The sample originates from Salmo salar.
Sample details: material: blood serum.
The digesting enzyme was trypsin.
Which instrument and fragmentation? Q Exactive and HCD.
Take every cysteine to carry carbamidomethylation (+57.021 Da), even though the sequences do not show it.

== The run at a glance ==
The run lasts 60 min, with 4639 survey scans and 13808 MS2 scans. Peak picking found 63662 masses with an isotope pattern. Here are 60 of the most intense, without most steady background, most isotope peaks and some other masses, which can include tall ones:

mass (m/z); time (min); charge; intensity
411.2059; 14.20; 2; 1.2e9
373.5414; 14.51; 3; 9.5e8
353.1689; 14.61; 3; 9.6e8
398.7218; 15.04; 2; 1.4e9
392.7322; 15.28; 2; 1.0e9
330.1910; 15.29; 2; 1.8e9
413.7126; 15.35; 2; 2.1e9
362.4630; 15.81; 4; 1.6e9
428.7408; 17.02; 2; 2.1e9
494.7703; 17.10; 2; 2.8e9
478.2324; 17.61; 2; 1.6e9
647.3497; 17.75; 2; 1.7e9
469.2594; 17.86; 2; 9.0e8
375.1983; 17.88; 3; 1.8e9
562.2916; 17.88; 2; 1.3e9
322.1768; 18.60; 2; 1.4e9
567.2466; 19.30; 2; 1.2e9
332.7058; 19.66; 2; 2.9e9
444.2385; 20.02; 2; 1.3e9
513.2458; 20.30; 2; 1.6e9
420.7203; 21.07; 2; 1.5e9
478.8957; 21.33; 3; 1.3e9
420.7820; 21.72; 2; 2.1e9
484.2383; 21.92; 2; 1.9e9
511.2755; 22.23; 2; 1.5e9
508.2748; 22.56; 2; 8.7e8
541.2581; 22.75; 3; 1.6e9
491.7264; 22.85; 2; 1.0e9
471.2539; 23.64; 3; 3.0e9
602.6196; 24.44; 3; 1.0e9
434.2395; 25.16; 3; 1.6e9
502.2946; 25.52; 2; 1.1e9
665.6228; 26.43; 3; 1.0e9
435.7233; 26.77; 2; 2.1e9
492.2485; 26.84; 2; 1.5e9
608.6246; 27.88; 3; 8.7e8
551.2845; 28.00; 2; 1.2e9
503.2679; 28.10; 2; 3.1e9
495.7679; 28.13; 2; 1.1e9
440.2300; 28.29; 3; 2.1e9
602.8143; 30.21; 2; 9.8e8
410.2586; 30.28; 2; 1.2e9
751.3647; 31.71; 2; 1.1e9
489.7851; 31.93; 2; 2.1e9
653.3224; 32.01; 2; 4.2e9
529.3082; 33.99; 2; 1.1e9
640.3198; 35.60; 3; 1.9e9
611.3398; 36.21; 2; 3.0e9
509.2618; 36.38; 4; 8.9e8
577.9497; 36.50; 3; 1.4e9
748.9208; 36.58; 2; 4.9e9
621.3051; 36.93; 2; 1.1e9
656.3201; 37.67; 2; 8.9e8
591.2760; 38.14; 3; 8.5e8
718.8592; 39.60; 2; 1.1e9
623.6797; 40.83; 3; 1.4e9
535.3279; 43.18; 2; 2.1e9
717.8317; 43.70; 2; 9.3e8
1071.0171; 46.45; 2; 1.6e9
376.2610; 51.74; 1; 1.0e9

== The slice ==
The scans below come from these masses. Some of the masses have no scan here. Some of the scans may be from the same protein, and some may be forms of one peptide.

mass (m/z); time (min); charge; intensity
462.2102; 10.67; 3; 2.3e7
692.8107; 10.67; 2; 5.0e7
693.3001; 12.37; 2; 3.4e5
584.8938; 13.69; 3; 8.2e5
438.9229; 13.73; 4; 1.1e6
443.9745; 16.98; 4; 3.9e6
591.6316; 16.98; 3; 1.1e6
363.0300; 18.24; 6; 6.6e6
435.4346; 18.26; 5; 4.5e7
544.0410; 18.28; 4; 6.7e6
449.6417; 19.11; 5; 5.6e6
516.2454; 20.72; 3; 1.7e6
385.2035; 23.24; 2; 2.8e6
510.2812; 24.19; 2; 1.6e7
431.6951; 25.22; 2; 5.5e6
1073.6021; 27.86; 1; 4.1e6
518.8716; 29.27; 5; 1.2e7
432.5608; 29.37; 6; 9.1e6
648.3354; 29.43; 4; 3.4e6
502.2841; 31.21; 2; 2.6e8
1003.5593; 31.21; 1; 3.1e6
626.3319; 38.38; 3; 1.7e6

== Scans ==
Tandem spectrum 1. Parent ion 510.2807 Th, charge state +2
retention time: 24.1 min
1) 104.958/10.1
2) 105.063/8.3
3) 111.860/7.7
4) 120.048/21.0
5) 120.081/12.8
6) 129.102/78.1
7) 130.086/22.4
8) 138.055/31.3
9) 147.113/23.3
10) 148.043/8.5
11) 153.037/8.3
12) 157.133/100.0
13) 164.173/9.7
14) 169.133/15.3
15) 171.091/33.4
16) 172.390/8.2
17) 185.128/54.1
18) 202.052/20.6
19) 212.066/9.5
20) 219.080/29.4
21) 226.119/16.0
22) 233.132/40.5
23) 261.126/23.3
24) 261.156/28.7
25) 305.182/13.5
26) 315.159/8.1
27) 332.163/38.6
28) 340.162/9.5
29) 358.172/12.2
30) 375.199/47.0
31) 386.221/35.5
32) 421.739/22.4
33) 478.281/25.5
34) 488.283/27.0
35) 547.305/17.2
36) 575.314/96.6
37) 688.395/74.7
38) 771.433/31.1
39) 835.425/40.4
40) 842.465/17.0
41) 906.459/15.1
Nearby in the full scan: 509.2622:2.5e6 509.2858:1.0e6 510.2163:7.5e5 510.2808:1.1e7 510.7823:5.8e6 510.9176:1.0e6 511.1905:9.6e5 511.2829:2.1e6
Putative IDs: {"LAM(+15.99)LSINNK": "secure"}
Source protein: Alpha-2-HS-glycoprotein 1 (ahsg1, A0A1S3KKE9)
Matched peaks: 157.13 a2, 575.31 y5, 129.10 y1-18, 688.40 y6, 185.13 b2, 375.20 y3, 233.13 M(+15.99)L-28 internal, 835.43 y7, 332.16 b3, 771.43 y7-64, 219.08 AM(+15.99) internal, 261.16 y2, 488.28 y4, 478.28 prec-64^2, 261.13 M(+15.99)L internal, 147.11 y1, 130.09 y1-17, 358.17 y3-17

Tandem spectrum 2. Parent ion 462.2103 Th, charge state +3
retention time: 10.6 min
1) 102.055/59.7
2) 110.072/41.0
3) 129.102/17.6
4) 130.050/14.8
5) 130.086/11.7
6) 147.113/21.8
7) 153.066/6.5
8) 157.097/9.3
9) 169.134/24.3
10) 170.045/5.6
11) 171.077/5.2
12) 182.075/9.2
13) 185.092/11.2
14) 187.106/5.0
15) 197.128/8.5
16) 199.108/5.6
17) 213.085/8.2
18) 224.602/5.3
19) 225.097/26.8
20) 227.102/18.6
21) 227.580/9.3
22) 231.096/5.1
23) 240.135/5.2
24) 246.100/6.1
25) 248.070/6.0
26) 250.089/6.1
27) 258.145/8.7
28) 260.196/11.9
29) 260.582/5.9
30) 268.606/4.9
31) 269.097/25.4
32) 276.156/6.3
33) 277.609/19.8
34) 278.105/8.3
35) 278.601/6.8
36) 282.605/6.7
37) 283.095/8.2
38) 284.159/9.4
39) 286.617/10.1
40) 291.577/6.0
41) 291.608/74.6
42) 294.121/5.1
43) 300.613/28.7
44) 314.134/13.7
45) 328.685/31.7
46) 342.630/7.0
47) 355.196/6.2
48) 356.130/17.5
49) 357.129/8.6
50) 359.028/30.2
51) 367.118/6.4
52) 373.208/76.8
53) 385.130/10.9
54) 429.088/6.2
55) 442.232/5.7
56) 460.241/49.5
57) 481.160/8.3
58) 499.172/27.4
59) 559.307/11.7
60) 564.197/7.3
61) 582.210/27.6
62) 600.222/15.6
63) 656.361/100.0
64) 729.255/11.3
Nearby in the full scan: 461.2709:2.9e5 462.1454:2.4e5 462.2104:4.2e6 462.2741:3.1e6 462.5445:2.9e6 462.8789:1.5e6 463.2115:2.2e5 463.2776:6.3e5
Putative IDs: {"HSCNTEPVSPEK": "secure"}
Source protein: Alpha-2-HS-glycoprotein 1 (ahsg1, A0A1S3KKE9)
Matched peaks: 656.36 y6, 373.21 y3, 291.61 b5-18^2, 102.06 immonium E, 460.24 y4, 110.07 immonium H, 328.69 y6^2, 300.61 b5^2, 582.21 b5-18, 499.17 b4, 225.10 b2, 169.13 PV-28 internal, 147.11 y1, 227.10 EP internal, 129.10 y1-18, 356.13 b6-18^2, 600.22 b5, 314.13 SPE internal, 130.09 y1-17, 559.31 y5, 729.26 b6, 185.09 SP internal, 385.13 b3, 284.16 PVS internal, 157.10 SP-28 internal, 258.15 y2-18, 357.13 a3, 197.13 PV internal, 481.16 b4-18, 213.09 TE-18 internal, 367.12 b3-18, 276.16 y2, 355.20 y3-18, 250.09 b4^2, 248.07 SC internal, 442.23 y4-18, 199.11 EP-28 internal, 231.10 TE internal, 187.11 y3^2

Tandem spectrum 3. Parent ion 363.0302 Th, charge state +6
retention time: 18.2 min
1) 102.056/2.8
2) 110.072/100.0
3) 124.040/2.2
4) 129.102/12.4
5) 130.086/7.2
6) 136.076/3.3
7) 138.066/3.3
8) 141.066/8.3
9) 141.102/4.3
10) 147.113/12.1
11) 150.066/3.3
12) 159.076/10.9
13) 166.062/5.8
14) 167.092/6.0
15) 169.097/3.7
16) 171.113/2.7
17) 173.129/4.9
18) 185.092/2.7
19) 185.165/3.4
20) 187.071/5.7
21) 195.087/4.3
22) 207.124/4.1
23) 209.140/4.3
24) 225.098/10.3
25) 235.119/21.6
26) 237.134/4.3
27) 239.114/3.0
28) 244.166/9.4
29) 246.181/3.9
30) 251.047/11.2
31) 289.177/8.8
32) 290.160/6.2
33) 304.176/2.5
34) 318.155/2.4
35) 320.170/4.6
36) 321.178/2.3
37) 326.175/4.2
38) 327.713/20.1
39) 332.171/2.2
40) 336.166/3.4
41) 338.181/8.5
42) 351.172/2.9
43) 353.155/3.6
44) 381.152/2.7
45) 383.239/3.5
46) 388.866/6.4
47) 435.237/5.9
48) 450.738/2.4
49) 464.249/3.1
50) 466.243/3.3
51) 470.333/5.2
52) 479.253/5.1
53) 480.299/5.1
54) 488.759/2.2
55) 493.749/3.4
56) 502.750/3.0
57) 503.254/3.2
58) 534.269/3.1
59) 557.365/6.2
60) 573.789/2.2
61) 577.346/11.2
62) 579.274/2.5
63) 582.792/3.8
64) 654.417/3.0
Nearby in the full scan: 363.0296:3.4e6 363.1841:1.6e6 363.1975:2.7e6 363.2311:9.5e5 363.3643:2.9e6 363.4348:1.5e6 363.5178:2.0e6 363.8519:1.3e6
Putative IDs: {"HSLPPHPTHVLGEGHPPHVK": "secure"}
Source protein: Alpha-2-HS-glycoprotein 1 (ahsg1, A0A1S3KKE9)
Matched peaks: 110.07 immonium H, 235.12 PH internal, 129.10 y1-18, 147.11 y1, 577.35 y5, 159.08 GE-28 internal, 225.10 b2, 289.18 y5^2, 338.18 b3, 130.09 y1-17, 167.09 GH-28 internal, 435.24 b4, 187.07 GE internal, 479.25 y9^2, 320.17 b3-18, 195.09 GH internal, 209.14 HV-28 internal, 237.13 HV internal, 326.18 b6-18^2, 207.12 PH-28 internal, 246.18 y2, 383.24 y3, 493.75 b9-18^2, 336.17 HPT internal, 239.11 TH internal, 102.06 immonium E, 171.11 LG internal, 381.15 GEGH internal, 450.74 y8^2, 318.16 HPT-18 internal, 332.17 PPH internal

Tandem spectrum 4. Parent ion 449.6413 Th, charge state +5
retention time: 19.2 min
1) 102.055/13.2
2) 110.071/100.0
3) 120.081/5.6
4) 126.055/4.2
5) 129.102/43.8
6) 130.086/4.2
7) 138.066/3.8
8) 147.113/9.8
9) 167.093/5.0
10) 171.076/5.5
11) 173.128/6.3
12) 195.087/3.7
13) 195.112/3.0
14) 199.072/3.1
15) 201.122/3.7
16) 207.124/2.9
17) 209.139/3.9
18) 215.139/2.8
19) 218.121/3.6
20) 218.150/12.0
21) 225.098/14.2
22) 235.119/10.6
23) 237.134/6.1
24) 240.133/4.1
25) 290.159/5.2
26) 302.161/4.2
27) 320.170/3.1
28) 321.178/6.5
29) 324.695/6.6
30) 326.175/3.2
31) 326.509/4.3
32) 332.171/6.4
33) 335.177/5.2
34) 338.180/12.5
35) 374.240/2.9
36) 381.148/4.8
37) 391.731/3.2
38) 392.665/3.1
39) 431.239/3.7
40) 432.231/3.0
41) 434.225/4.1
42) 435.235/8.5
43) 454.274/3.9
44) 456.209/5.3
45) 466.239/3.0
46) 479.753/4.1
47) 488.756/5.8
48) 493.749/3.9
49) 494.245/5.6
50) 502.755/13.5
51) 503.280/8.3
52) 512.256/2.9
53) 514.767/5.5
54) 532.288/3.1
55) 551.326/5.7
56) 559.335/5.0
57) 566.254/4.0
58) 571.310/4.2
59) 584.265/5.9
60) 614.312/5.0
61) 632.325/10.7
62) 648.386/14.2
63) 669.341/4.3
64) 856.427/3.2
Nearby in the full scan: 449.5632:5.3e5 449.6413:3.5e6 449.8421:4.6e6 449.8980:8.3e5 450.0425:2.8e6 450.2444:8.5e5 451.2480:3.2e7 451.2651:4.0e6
Compared with scan 3, the neutral mass is about 71.03 Da heavier. Shared peaks include that scan's b2, b3 and b4. Shifted by that mass, divided by the ion's charge: scan 3's y1 to 218.15 (y2 here), y3 to 454.27 (y4 here), y5 to 648.39 (y6 here), y5^2 to 324.70 (y6^2 here), y9^2 to 514.77 (y10^2 here).
Putative IDs: {"HSLPPHPTHVLGEGHPPHVKA": "secure"}
Source protein: Alpha-2-HS-glycoprotein 1 (ahsg1, A0A1S3KKE9)
Matched peaks: 110.07 immonium H, 648.39 y6, 225.10 b2, 502.76 b9^2, 102.06 immonium E, 338.18 b3, 218.15 y2, 235.12 PH internal, 435.24 b4, 324.70 y6^2, 332.17 PPH internal, 237.13 HV internal, 551.33 y5, 514.77 y10^2, 335.18 b6^2, 167.09 GH-28 internal, 559.34 PPHVK internal, 381.15 GEGH internal, 669.34 b6, 571.31 y11^2, 434.23 b8^2, 493.75 b9-18^2, 209.14 HV-28 internal, 454.27 y4, 431.24 PPHV internal, 195.09 GH internal, 201.12 y2-17, 218.12 b4^2, 326.18 b6-18^2, 320.17 b3-18, 532.29 b5, 195.11 PP internal, 207.12 PH-28 internal

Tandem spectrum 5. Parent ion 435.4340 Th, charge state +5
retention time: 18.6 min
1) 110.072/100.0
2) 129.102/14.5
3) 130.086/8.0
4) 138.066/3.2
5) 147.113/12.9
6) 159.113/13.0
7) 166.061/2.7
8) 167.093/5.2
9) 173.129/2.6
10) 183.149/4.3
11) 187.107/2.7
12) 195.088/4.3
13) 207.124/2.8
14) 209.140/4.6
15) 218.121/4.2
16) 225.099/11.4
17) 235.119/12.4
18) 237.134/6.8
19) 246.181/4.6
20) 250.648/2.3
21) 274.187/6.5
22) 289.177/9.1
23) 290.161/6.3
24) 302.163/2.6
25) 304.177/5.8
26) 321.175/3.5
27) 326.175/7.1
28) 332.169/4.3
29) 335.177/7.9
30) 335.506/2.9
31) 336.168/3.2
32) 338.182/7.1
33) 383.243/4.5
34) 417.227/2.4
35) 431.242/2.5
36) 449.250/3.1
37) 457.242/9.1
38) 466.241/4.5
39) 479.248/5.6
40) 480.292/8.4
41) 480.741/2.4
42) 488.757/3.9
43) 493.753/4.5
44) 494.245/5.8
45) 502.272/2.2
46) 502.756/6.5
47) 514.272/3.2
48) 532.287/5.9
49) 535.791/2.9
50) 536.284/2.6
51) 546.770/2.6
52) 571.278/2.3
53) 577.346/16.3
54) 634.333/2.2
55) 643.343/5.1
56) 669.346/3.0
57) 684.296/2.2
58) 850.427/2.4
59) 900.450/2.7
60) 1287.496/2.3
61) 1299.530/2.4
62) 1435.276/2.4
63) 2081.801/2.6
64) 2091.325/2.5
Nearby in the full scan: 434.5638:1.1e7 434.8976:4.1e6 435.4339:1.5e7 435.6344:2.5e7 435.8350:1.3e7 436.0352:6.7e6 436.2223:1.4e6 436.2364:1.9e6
Same neutral mass as scan 3, at another charge and at about the same time. The peaks in common include scan 3's b2, b3, y1, y2, y3, y5, y5^2 and y9^2.
Putative IDs: {"HSLPPHPTHVLGEGHPPHVK": "secure"}
Source protein: Alpha-2-HS-glycoprotein 1 (ahsg1, A0A1S3KKE9)
Matched peaks: 110.07 immonium H, 577.35 y5, 129.10 y1-18, 147.11 y1, 235.12 PH internal, 225.10 b2, 289.18 y5^2, 480.29 y4, 130.09 y1-17, 335.18 b6^2, 338.18 b3, 326.18 b6-18^2, 237.13 HV internal, 502.76 b9^2, 532.29 b5, 479.25 y9^2, 167.09 GH-28 internal, 246.18 y2, 209.14 HV-28 internal, 493.75 b9-18^2, 383.24 y3, 332.17 PPH internal, 195.09 GH internal, 218.12 b4^2, 514.27 b5-18, 336.17 HPT internal, 669.35 b6, 335.51 b9^3, 535.79 y10^2, 207.12 PH-28 internal, 431.24 PPHV internal, 417.23 b4-18, 502.27 y14^3

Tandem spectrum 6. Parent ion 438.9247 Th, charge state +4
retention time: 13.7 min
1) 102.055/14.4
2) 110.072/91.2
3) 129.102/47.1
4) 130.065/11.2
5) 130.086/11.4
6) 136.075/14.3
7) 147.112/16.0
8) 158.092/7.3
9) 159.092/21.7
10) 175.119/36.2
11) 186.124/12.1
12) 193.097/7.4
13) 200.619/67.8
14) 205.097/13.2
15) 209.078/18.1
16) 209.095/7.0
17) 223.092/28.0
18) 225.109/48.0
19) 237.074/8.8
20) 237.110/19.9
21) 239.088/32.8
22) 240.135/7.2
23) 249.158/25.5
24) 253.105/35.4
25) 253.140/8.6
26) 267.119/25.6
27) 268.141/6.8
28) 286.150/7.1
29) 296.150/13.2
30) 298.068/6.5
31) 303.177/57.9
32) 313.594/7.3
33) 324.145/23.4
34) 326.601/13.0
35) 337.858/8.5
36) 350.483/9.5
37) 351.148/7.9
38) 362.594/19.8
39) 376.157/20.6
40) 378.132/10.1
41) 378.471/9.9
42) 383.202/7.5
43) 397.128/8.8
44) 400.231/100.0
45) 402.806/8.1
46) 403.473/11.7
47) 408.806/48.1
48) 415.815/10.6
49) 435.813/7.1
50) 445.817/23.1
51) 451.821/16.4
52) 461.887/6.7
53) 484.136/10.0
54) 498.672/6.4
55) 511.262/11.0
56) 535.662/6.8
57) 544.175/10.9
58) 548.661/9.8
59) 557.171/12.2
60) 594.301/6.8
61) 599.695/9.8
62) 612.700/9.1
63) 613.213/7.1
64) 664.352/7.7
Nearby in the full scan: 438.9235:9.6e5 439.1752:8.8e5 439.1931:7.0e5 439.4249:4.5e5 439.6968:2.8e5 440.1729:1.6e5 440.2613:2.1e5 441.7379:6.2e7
Putative IDs: {"HWSCDENEKEPGAR with a potassium ion in place of a proton (+37.956 Da) (unlocalised)": "probable"}
Source protein: Alpha-2-HS-glycoprotein 1 (ahsg1, A0A1S3KKE9)
Matched peaks: 400.23 y4, 110.07 immonium H, 200.62 y4^2, 303.18 y3, 408.81 b9^3, 175.12 y1, 324.15 b2, 159.09 immonium W, 362.59 b5^2, 451.82 b10^3, 102.06 immonium E, 296.15 a2, 511.26 y5-18, 484.14 b7^2, 548.66 b8^2, 612.70 b9^2, 383.20 y4-17, 158.09 y1-17, 286.15 y3-17

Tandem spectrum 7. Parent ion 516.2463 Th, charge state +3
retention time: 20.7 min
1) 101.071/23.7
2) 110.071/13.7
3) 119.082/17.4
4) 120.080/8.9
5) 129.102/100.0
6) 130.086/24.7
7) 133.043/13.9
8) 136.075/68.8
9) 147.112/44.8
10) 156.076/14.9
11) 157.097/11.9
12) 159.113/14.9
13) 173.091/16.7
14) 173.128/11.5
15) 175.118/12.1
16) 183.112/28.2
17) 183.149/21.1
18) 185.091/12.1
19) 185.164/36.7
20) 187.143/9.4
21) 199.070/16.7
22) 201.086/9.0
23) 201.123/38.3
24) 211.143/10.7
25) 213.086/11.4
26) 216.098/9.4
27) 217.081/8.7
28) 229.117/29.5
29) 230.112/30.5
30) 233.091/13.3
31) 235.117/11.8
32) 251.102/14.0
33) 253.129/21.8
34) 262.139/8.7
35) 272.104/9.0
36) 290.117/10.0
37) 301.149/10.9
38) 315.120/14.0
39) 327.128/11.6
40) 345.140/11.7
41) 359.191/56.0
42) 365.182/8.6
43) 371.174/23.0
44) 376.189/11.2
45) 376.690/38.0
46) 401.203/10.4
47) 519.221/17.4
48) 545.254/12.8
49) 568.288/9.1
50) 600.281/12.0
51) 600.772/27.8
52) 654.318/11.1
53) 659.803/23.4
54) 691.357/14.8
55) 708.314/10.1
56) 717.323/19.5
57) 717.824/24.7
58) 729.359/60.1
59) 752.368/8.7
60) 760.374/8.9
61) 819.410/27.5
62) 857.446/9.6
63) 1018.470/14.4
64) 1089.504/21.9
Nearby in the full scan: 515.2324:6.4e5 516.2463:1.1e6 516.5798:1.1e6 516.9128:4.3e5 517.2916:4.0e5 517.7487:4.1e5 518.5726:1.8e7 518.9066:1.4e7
Putative IDs: unidentified

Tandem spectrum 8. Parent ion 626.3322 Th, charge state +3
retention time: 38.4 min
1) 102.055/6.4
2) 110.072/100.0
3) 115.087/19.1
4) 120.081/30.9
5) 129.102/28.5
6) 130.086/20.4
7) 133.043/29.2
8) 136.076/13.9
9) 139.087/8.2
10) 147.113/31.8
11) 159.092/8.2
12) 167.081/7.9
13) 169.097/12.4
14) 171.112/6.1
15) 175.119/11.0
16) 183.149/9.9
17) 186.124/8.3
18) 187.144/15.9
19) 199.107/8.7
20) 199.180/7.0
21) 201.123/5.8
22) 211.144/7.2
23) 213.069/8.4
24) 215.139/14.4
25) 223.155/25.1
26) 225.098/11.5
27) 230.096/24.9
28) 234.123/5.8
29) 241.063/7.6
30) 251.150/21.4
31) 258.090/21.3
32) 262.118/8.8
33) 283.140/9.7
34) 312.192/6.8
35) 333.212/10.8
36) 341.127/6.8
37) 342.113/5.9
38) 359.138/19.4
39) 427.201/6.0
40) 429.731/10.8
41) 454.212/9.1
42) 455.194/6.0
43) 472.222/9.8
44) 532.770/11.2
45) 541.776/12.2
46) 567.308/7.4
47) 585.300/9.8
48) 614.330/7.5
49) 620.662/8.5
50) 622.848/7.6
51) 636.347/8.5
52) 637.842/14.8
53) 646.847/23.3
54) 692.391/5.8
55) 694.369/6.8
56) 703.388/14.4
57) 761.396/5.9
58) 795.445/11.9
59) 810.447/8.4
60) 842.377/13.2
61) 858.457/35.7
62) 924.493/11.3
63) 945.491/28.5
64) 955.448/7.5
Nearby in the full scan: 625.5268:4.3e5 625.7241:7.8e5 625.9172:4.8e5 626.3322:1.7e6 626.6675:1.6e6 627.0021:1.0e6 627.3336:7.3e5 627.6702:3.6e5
Putative IDs: {"CPTLLPLHSPEGLESVK": "secure"}
Source protein: Alpha-2-HS-glycoprotein 1 (ahsg1, A0A1S3KKE9)
Matched peaks: 110.07 immonium H, 858.46 y8, 147.11 y1, 133.04 a1, 129.10 y1-18, 945.49 y9, 223.16 LH-28 internal, 230.10 a2, 646.85 y12^2, 251.15 LH internal, 258.09 b2, 130.09 y1-17, 359.14 b3, 187.14 TL-28 internal, 637.84 y12-18^2, 703.39 y13^2, 215.14 TL internal, 541.78 y10^2, 795.45 b7, 225.10 HS internal, 532.77 y10-18^2, 333.21 y3, 429.73 y8^2, 183.15 LP-28 internal, 472.22 b4, 585.30 b5, 454.21 b4-18, 199.11 PT internal, 620.66 prec-17^3, 810.45 y15^2, 211.14 LP internal, 341.13 b3-18, 312.19 PTL internal, 102.06 immonium E, 171.11 GL internal, 761.40 y7

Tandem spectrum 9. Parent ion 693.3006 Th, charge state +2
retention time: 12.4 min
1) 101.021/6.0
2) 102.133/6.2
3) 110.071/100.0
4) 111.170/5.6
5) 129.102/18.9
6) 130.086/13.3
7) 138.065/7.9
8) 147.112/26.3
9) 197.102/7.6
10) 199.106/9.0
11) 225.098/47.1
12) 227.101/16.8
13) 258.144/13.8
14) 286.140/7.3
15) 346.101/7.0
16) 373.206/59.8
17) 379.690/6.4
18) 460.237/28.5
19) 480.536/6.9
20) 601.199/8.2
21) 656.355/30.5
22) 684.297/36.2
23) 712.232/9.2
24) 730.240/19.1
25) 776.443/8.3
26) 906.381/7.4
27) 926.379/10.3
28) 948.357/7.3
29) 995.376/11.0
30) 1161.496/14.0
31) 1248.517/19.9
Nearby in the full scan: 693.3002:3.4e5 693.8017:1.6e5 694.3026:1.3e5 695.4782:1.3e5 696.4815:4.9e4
Against scan 2, the neutral mass is about 0.98 Da heavier. Shared peaks include that scan's b2, y1, y3, y4 and y6. Shifted by that mass: scan 2's b5 to 601.20, b6 to 730.24.
Putative IDs: {"HSCN(+0.98)TEPVSPEK": "probable"}
Source protein: Alpha-2-HS-glycoprotein 1 (ahsg1, A0A1S3KKE9)
Matched peaks: 110.07 immonium H, 373.21 y3, 225.10 b2, 684.30 prec-18^2, 656.36 y6, 460.24 y4, 147.11 y1, 1248.52 y11, 730.24 b6, 129.10 y1-18, 227.10 EP internal, 1161.50 y10, 258.14 y2-18, 130.09 y1-17, 995.38 b9-18, 712.23 b6-18, 199.11 EP-28 internal, 601.20 b5, 197.10 a2

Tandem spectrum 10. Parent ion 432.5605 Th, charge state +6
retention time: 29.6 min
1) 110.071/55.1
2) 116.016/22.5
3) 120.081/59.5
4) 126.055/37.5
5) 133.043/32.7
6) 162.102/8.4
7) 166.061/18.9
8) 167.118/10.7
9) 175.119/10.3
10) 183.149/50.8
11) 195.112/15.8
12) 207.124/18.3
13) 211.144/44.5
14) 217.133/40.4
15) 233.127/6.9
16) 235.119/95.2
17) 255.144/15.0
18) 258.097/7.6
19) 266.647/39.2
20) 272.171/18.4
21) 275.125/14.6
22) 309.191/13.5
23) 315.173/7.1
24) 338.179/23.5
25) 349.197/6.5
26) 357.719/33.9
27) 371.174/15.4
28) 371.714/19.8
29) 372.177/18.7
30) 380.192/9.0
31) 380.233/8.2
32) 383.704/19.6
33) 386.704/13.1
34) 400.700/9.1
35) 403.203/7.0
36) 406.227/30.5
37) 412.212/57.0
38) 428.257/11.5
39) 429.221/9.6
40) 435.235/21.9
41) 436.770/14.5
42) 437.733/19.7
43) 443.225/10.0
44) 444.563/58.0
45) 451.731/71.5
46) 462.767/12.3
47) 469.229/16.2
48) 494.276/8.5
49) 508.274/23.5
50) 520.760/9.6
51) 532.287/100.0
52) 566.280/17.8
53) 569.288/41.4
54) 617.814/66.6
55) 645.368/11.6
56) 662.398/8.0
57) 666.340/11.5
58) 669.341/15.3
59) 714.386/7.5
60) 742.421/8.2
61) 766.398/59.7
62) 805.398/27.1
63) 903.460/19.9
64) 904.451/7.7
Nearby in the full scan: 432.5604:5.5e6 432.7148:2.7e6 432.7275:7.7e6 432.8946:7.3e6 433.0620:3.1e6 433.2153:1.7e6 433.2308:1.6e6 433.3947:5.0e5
Putative IDs: {"IPPSIHPLCPFPPPHHPHPYPR": "secure"}
Source protein: Alpha-2-HS-glycoprotein 1 (ahsg1, A0A1S3KKE9)
Matched peaks: 532.29 y4, 235.12 HP internal, 617.81 y10^2, 766.40 y6, 120.08 immonium F, 444.56 y11^3, 412.21 y10^3, 110.07 immonium H, 183.15 a2, 211.14 b2, 569.29 y9^2, 266.65 y4^2, 133.04 immonium C(cam), 508.27 b9^2, 338.18 SIH internal, 435.24 y3, 903.46 y7, 371.71 b7^2, 383.70 y6^2, 372.18 PHH internal, 272.17 y2, 207.12 HP-28 internal, 566.28 PPPHH internal, 469.23 PPHH internal, 195.11 PP internal, 371.17 PLC internal, 669.34 y5, 255.14 y2-17, 275.13 HH internal, 645.37 b6, 428.26 b8^2, 666.34 y11^2, 167.12 PP-28 internal, 175.12 y1, 520.76 y8^2, 429.22 PPPH internal, 742.42 b7

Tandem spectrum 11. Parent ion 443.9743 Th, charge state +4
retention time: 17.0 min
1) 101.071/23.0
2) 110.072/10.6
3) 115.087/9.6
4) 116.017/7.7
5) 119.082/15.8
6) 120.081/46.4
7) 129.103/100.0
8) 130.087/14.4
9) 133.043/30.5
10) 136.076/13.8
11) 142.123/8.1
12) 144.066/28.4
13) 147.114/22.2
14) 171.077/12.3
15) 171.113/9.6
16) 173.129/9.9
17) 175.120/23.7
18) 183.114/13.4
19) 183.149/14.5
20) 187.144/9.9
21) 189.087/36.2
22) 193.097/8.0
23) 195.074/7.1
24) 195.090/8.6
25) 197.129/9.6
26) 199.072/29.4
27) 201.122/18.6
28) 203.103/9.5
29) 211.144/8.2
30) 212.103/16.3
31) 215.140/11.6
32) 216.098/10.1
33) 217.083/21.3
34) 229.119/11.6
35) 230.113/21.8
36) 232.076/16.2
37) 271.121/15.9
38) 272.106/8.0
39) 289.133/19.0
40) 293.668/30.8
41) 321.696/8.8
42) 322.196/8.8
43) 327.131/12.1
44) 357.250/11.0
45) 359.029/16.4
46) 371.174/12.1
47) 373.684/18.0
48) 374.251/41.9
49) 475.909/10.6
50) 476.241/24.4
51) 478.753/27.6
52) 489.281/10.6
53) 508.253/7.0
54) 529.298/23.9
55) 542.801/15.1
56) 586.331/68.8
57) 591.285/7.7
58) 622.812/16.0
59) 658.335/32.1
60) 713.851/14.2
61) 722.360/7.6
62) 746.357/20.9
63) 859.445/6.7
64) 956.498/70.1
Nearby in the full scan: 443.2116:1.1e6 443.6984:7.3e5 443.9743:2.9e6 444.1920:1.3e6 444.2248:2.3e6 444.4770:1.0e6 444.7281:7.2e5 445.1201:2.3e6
Putative IDs: {"IDTQACKPLCPDKAR": "secure"}
Source protein: Alpha-2-HS-glycoprotein 1 (ahsg1, A0A1S3KKE9)
Matched peaks: 956.50 y8, 586.33 y5, 374.25 y3, 658.34 y11^2, 293.67 y5^2, 133.04 immonium C(cam), 478.75 y8^2, 175.12 y1, 101.07 immonium Q, 746.36 y6, 201.12 a2, 373.68 y6^2, 622.81 y10^2, 542.80 y9^2, 713.85 y12-17^2, 371.17 PLC internal, 229.12 b2, 489.28 y4, 722.36 y12^2, 859.45 y7

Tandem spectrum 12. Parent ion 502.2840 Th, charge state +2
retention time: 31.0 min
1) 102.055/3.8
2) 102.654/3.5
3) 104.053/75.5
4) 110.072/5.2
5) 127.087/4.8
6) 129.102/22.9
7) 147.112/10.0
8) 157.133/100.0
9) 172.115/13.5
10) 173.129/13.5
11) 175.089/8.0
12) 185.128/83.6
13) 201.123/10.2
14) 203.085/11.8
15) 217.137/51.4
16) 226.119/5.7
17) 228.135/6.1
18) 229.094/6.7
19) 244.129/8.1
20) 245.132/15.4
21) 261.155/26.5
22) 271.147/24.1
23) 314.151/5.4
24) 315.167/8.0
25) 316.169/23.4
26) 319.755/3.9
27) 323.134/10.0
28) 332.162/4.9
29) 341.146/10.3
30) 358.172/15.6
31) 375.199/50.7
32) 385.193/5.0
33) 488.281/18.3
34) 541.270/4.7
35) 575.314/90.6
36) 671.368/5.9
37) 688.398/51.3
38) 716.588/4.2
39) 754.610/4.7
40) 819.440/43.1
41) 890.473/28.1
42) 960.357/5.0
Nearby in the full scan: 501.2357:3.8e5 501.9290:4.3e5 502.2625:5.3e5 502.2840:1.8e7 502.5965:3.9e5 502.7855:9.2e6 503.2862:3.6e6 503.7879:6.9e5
Against scan 1, this peptide measures about 15.99 Da lighter. Recurring here: scan 1's b2, y1, y2, y3, y4, y5 and y6. Moved by the same mass: scan 1's b3 to 316.17, y7 to 819.44.
Putative IDs: {"LAMLSINNK": "secure"}
Source protein: Alpha-2-HS-glycoprotein 1 (ahsg1, A0A1S3KKE9)
Matched peaks: 157.13 a2, 575.31 y5, 185.13 b2, 104.05 immonium M, 217.14 ML-28 internal, 688.40 y6, 375.20 y3, 819.44 y7, 890.47 y8, 261.16 y2, 316.17 b3, 129.10 y1-18, 488.28 y4, 358.17 y3-17, 245.13 ML internal, 173.13 LS-28 internal, 203.09 AM internal, 201.12 LS internal, 147.11 y1, 244.13 y2-17, 175.09 AM-28 internal, 315.17 SIN internal, 229.09 NN internal, 228.14 IN internal, 671.37 y6-17, 314.15 MLS-18 internal, 332.16 MLS internal

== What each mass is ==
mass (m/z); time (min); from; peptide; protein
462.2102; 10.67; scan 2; HSCNTEPVSPEK; ahsg1
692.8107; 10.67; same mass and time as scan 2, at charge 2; HSCNTEPVSPEK; ahsg1
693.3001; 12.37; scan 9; HSCN(+0.98)TEPVSPEK; ahsg1
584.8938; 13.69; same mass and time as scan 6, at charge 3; HWSCDENEKEPGAR with a potassium ion in place of a proton (+37.956 Da) (unlocalised); ahsg1
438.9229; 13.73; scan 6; HWSCDENEKEPGAR plus a potassium ion in place of a proton (+37.956 Da), site not determined; ahsg1
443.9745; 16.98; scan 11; IDTQACKPLCPDKAR; ahsg1
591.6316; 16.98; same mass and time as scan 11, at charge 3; IDTQACKPLCPDKAR; ahsg1
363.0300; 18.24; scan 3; HSLPPHPTHVLGEGHPPHVK; ahsg1
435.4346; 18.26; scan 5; HSLPPHPTHVLGEGHPPHVK; ahsg1
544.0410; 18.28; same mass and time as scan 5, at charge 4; HSLPPHPTHVLGEGHPPHVK; ahsg1
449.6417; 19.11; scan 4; HSLPPHPTHVLGEGHPPHVKA; ahsg1
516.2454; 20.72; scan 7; not assigned; -
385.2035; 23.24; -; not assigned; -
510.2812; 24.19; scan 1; LAM(+15.99)LSINNK; ahsg1
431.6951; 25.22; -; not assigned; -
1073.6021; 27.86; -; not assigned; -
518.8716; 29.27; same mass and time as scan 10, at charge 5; IPPSIHPLCPFPPPHHPHPYPR; ahsg1
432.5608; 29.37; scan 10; IPPSIHPLCPFPPPHHPHPYPR; ahsg1
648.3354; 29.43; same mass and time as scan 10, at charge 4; IPPSIHPLCPFPPPHHPHPYPR; ahsg1
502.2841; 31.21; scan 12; LAMLSINNK; ahsg1
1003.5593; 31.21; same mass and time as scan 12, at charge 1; LAMLSINNK; ahsg1
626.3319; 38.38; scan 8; CPTLLPLHSPEGLESVK; ahsg1

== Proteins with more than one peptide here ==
- Scans 1, 2, 3, 4, 5, 6, 8, 9, 10, 11 and 12: 8 peptides of Alpha-2-HS-glycoprotein 1 (ahsg1, A0A1S3KKE9). These scans cover residues 33-55, 133-144, 152-168, 221-235, 346-367 and 377-397 of its 397 residues.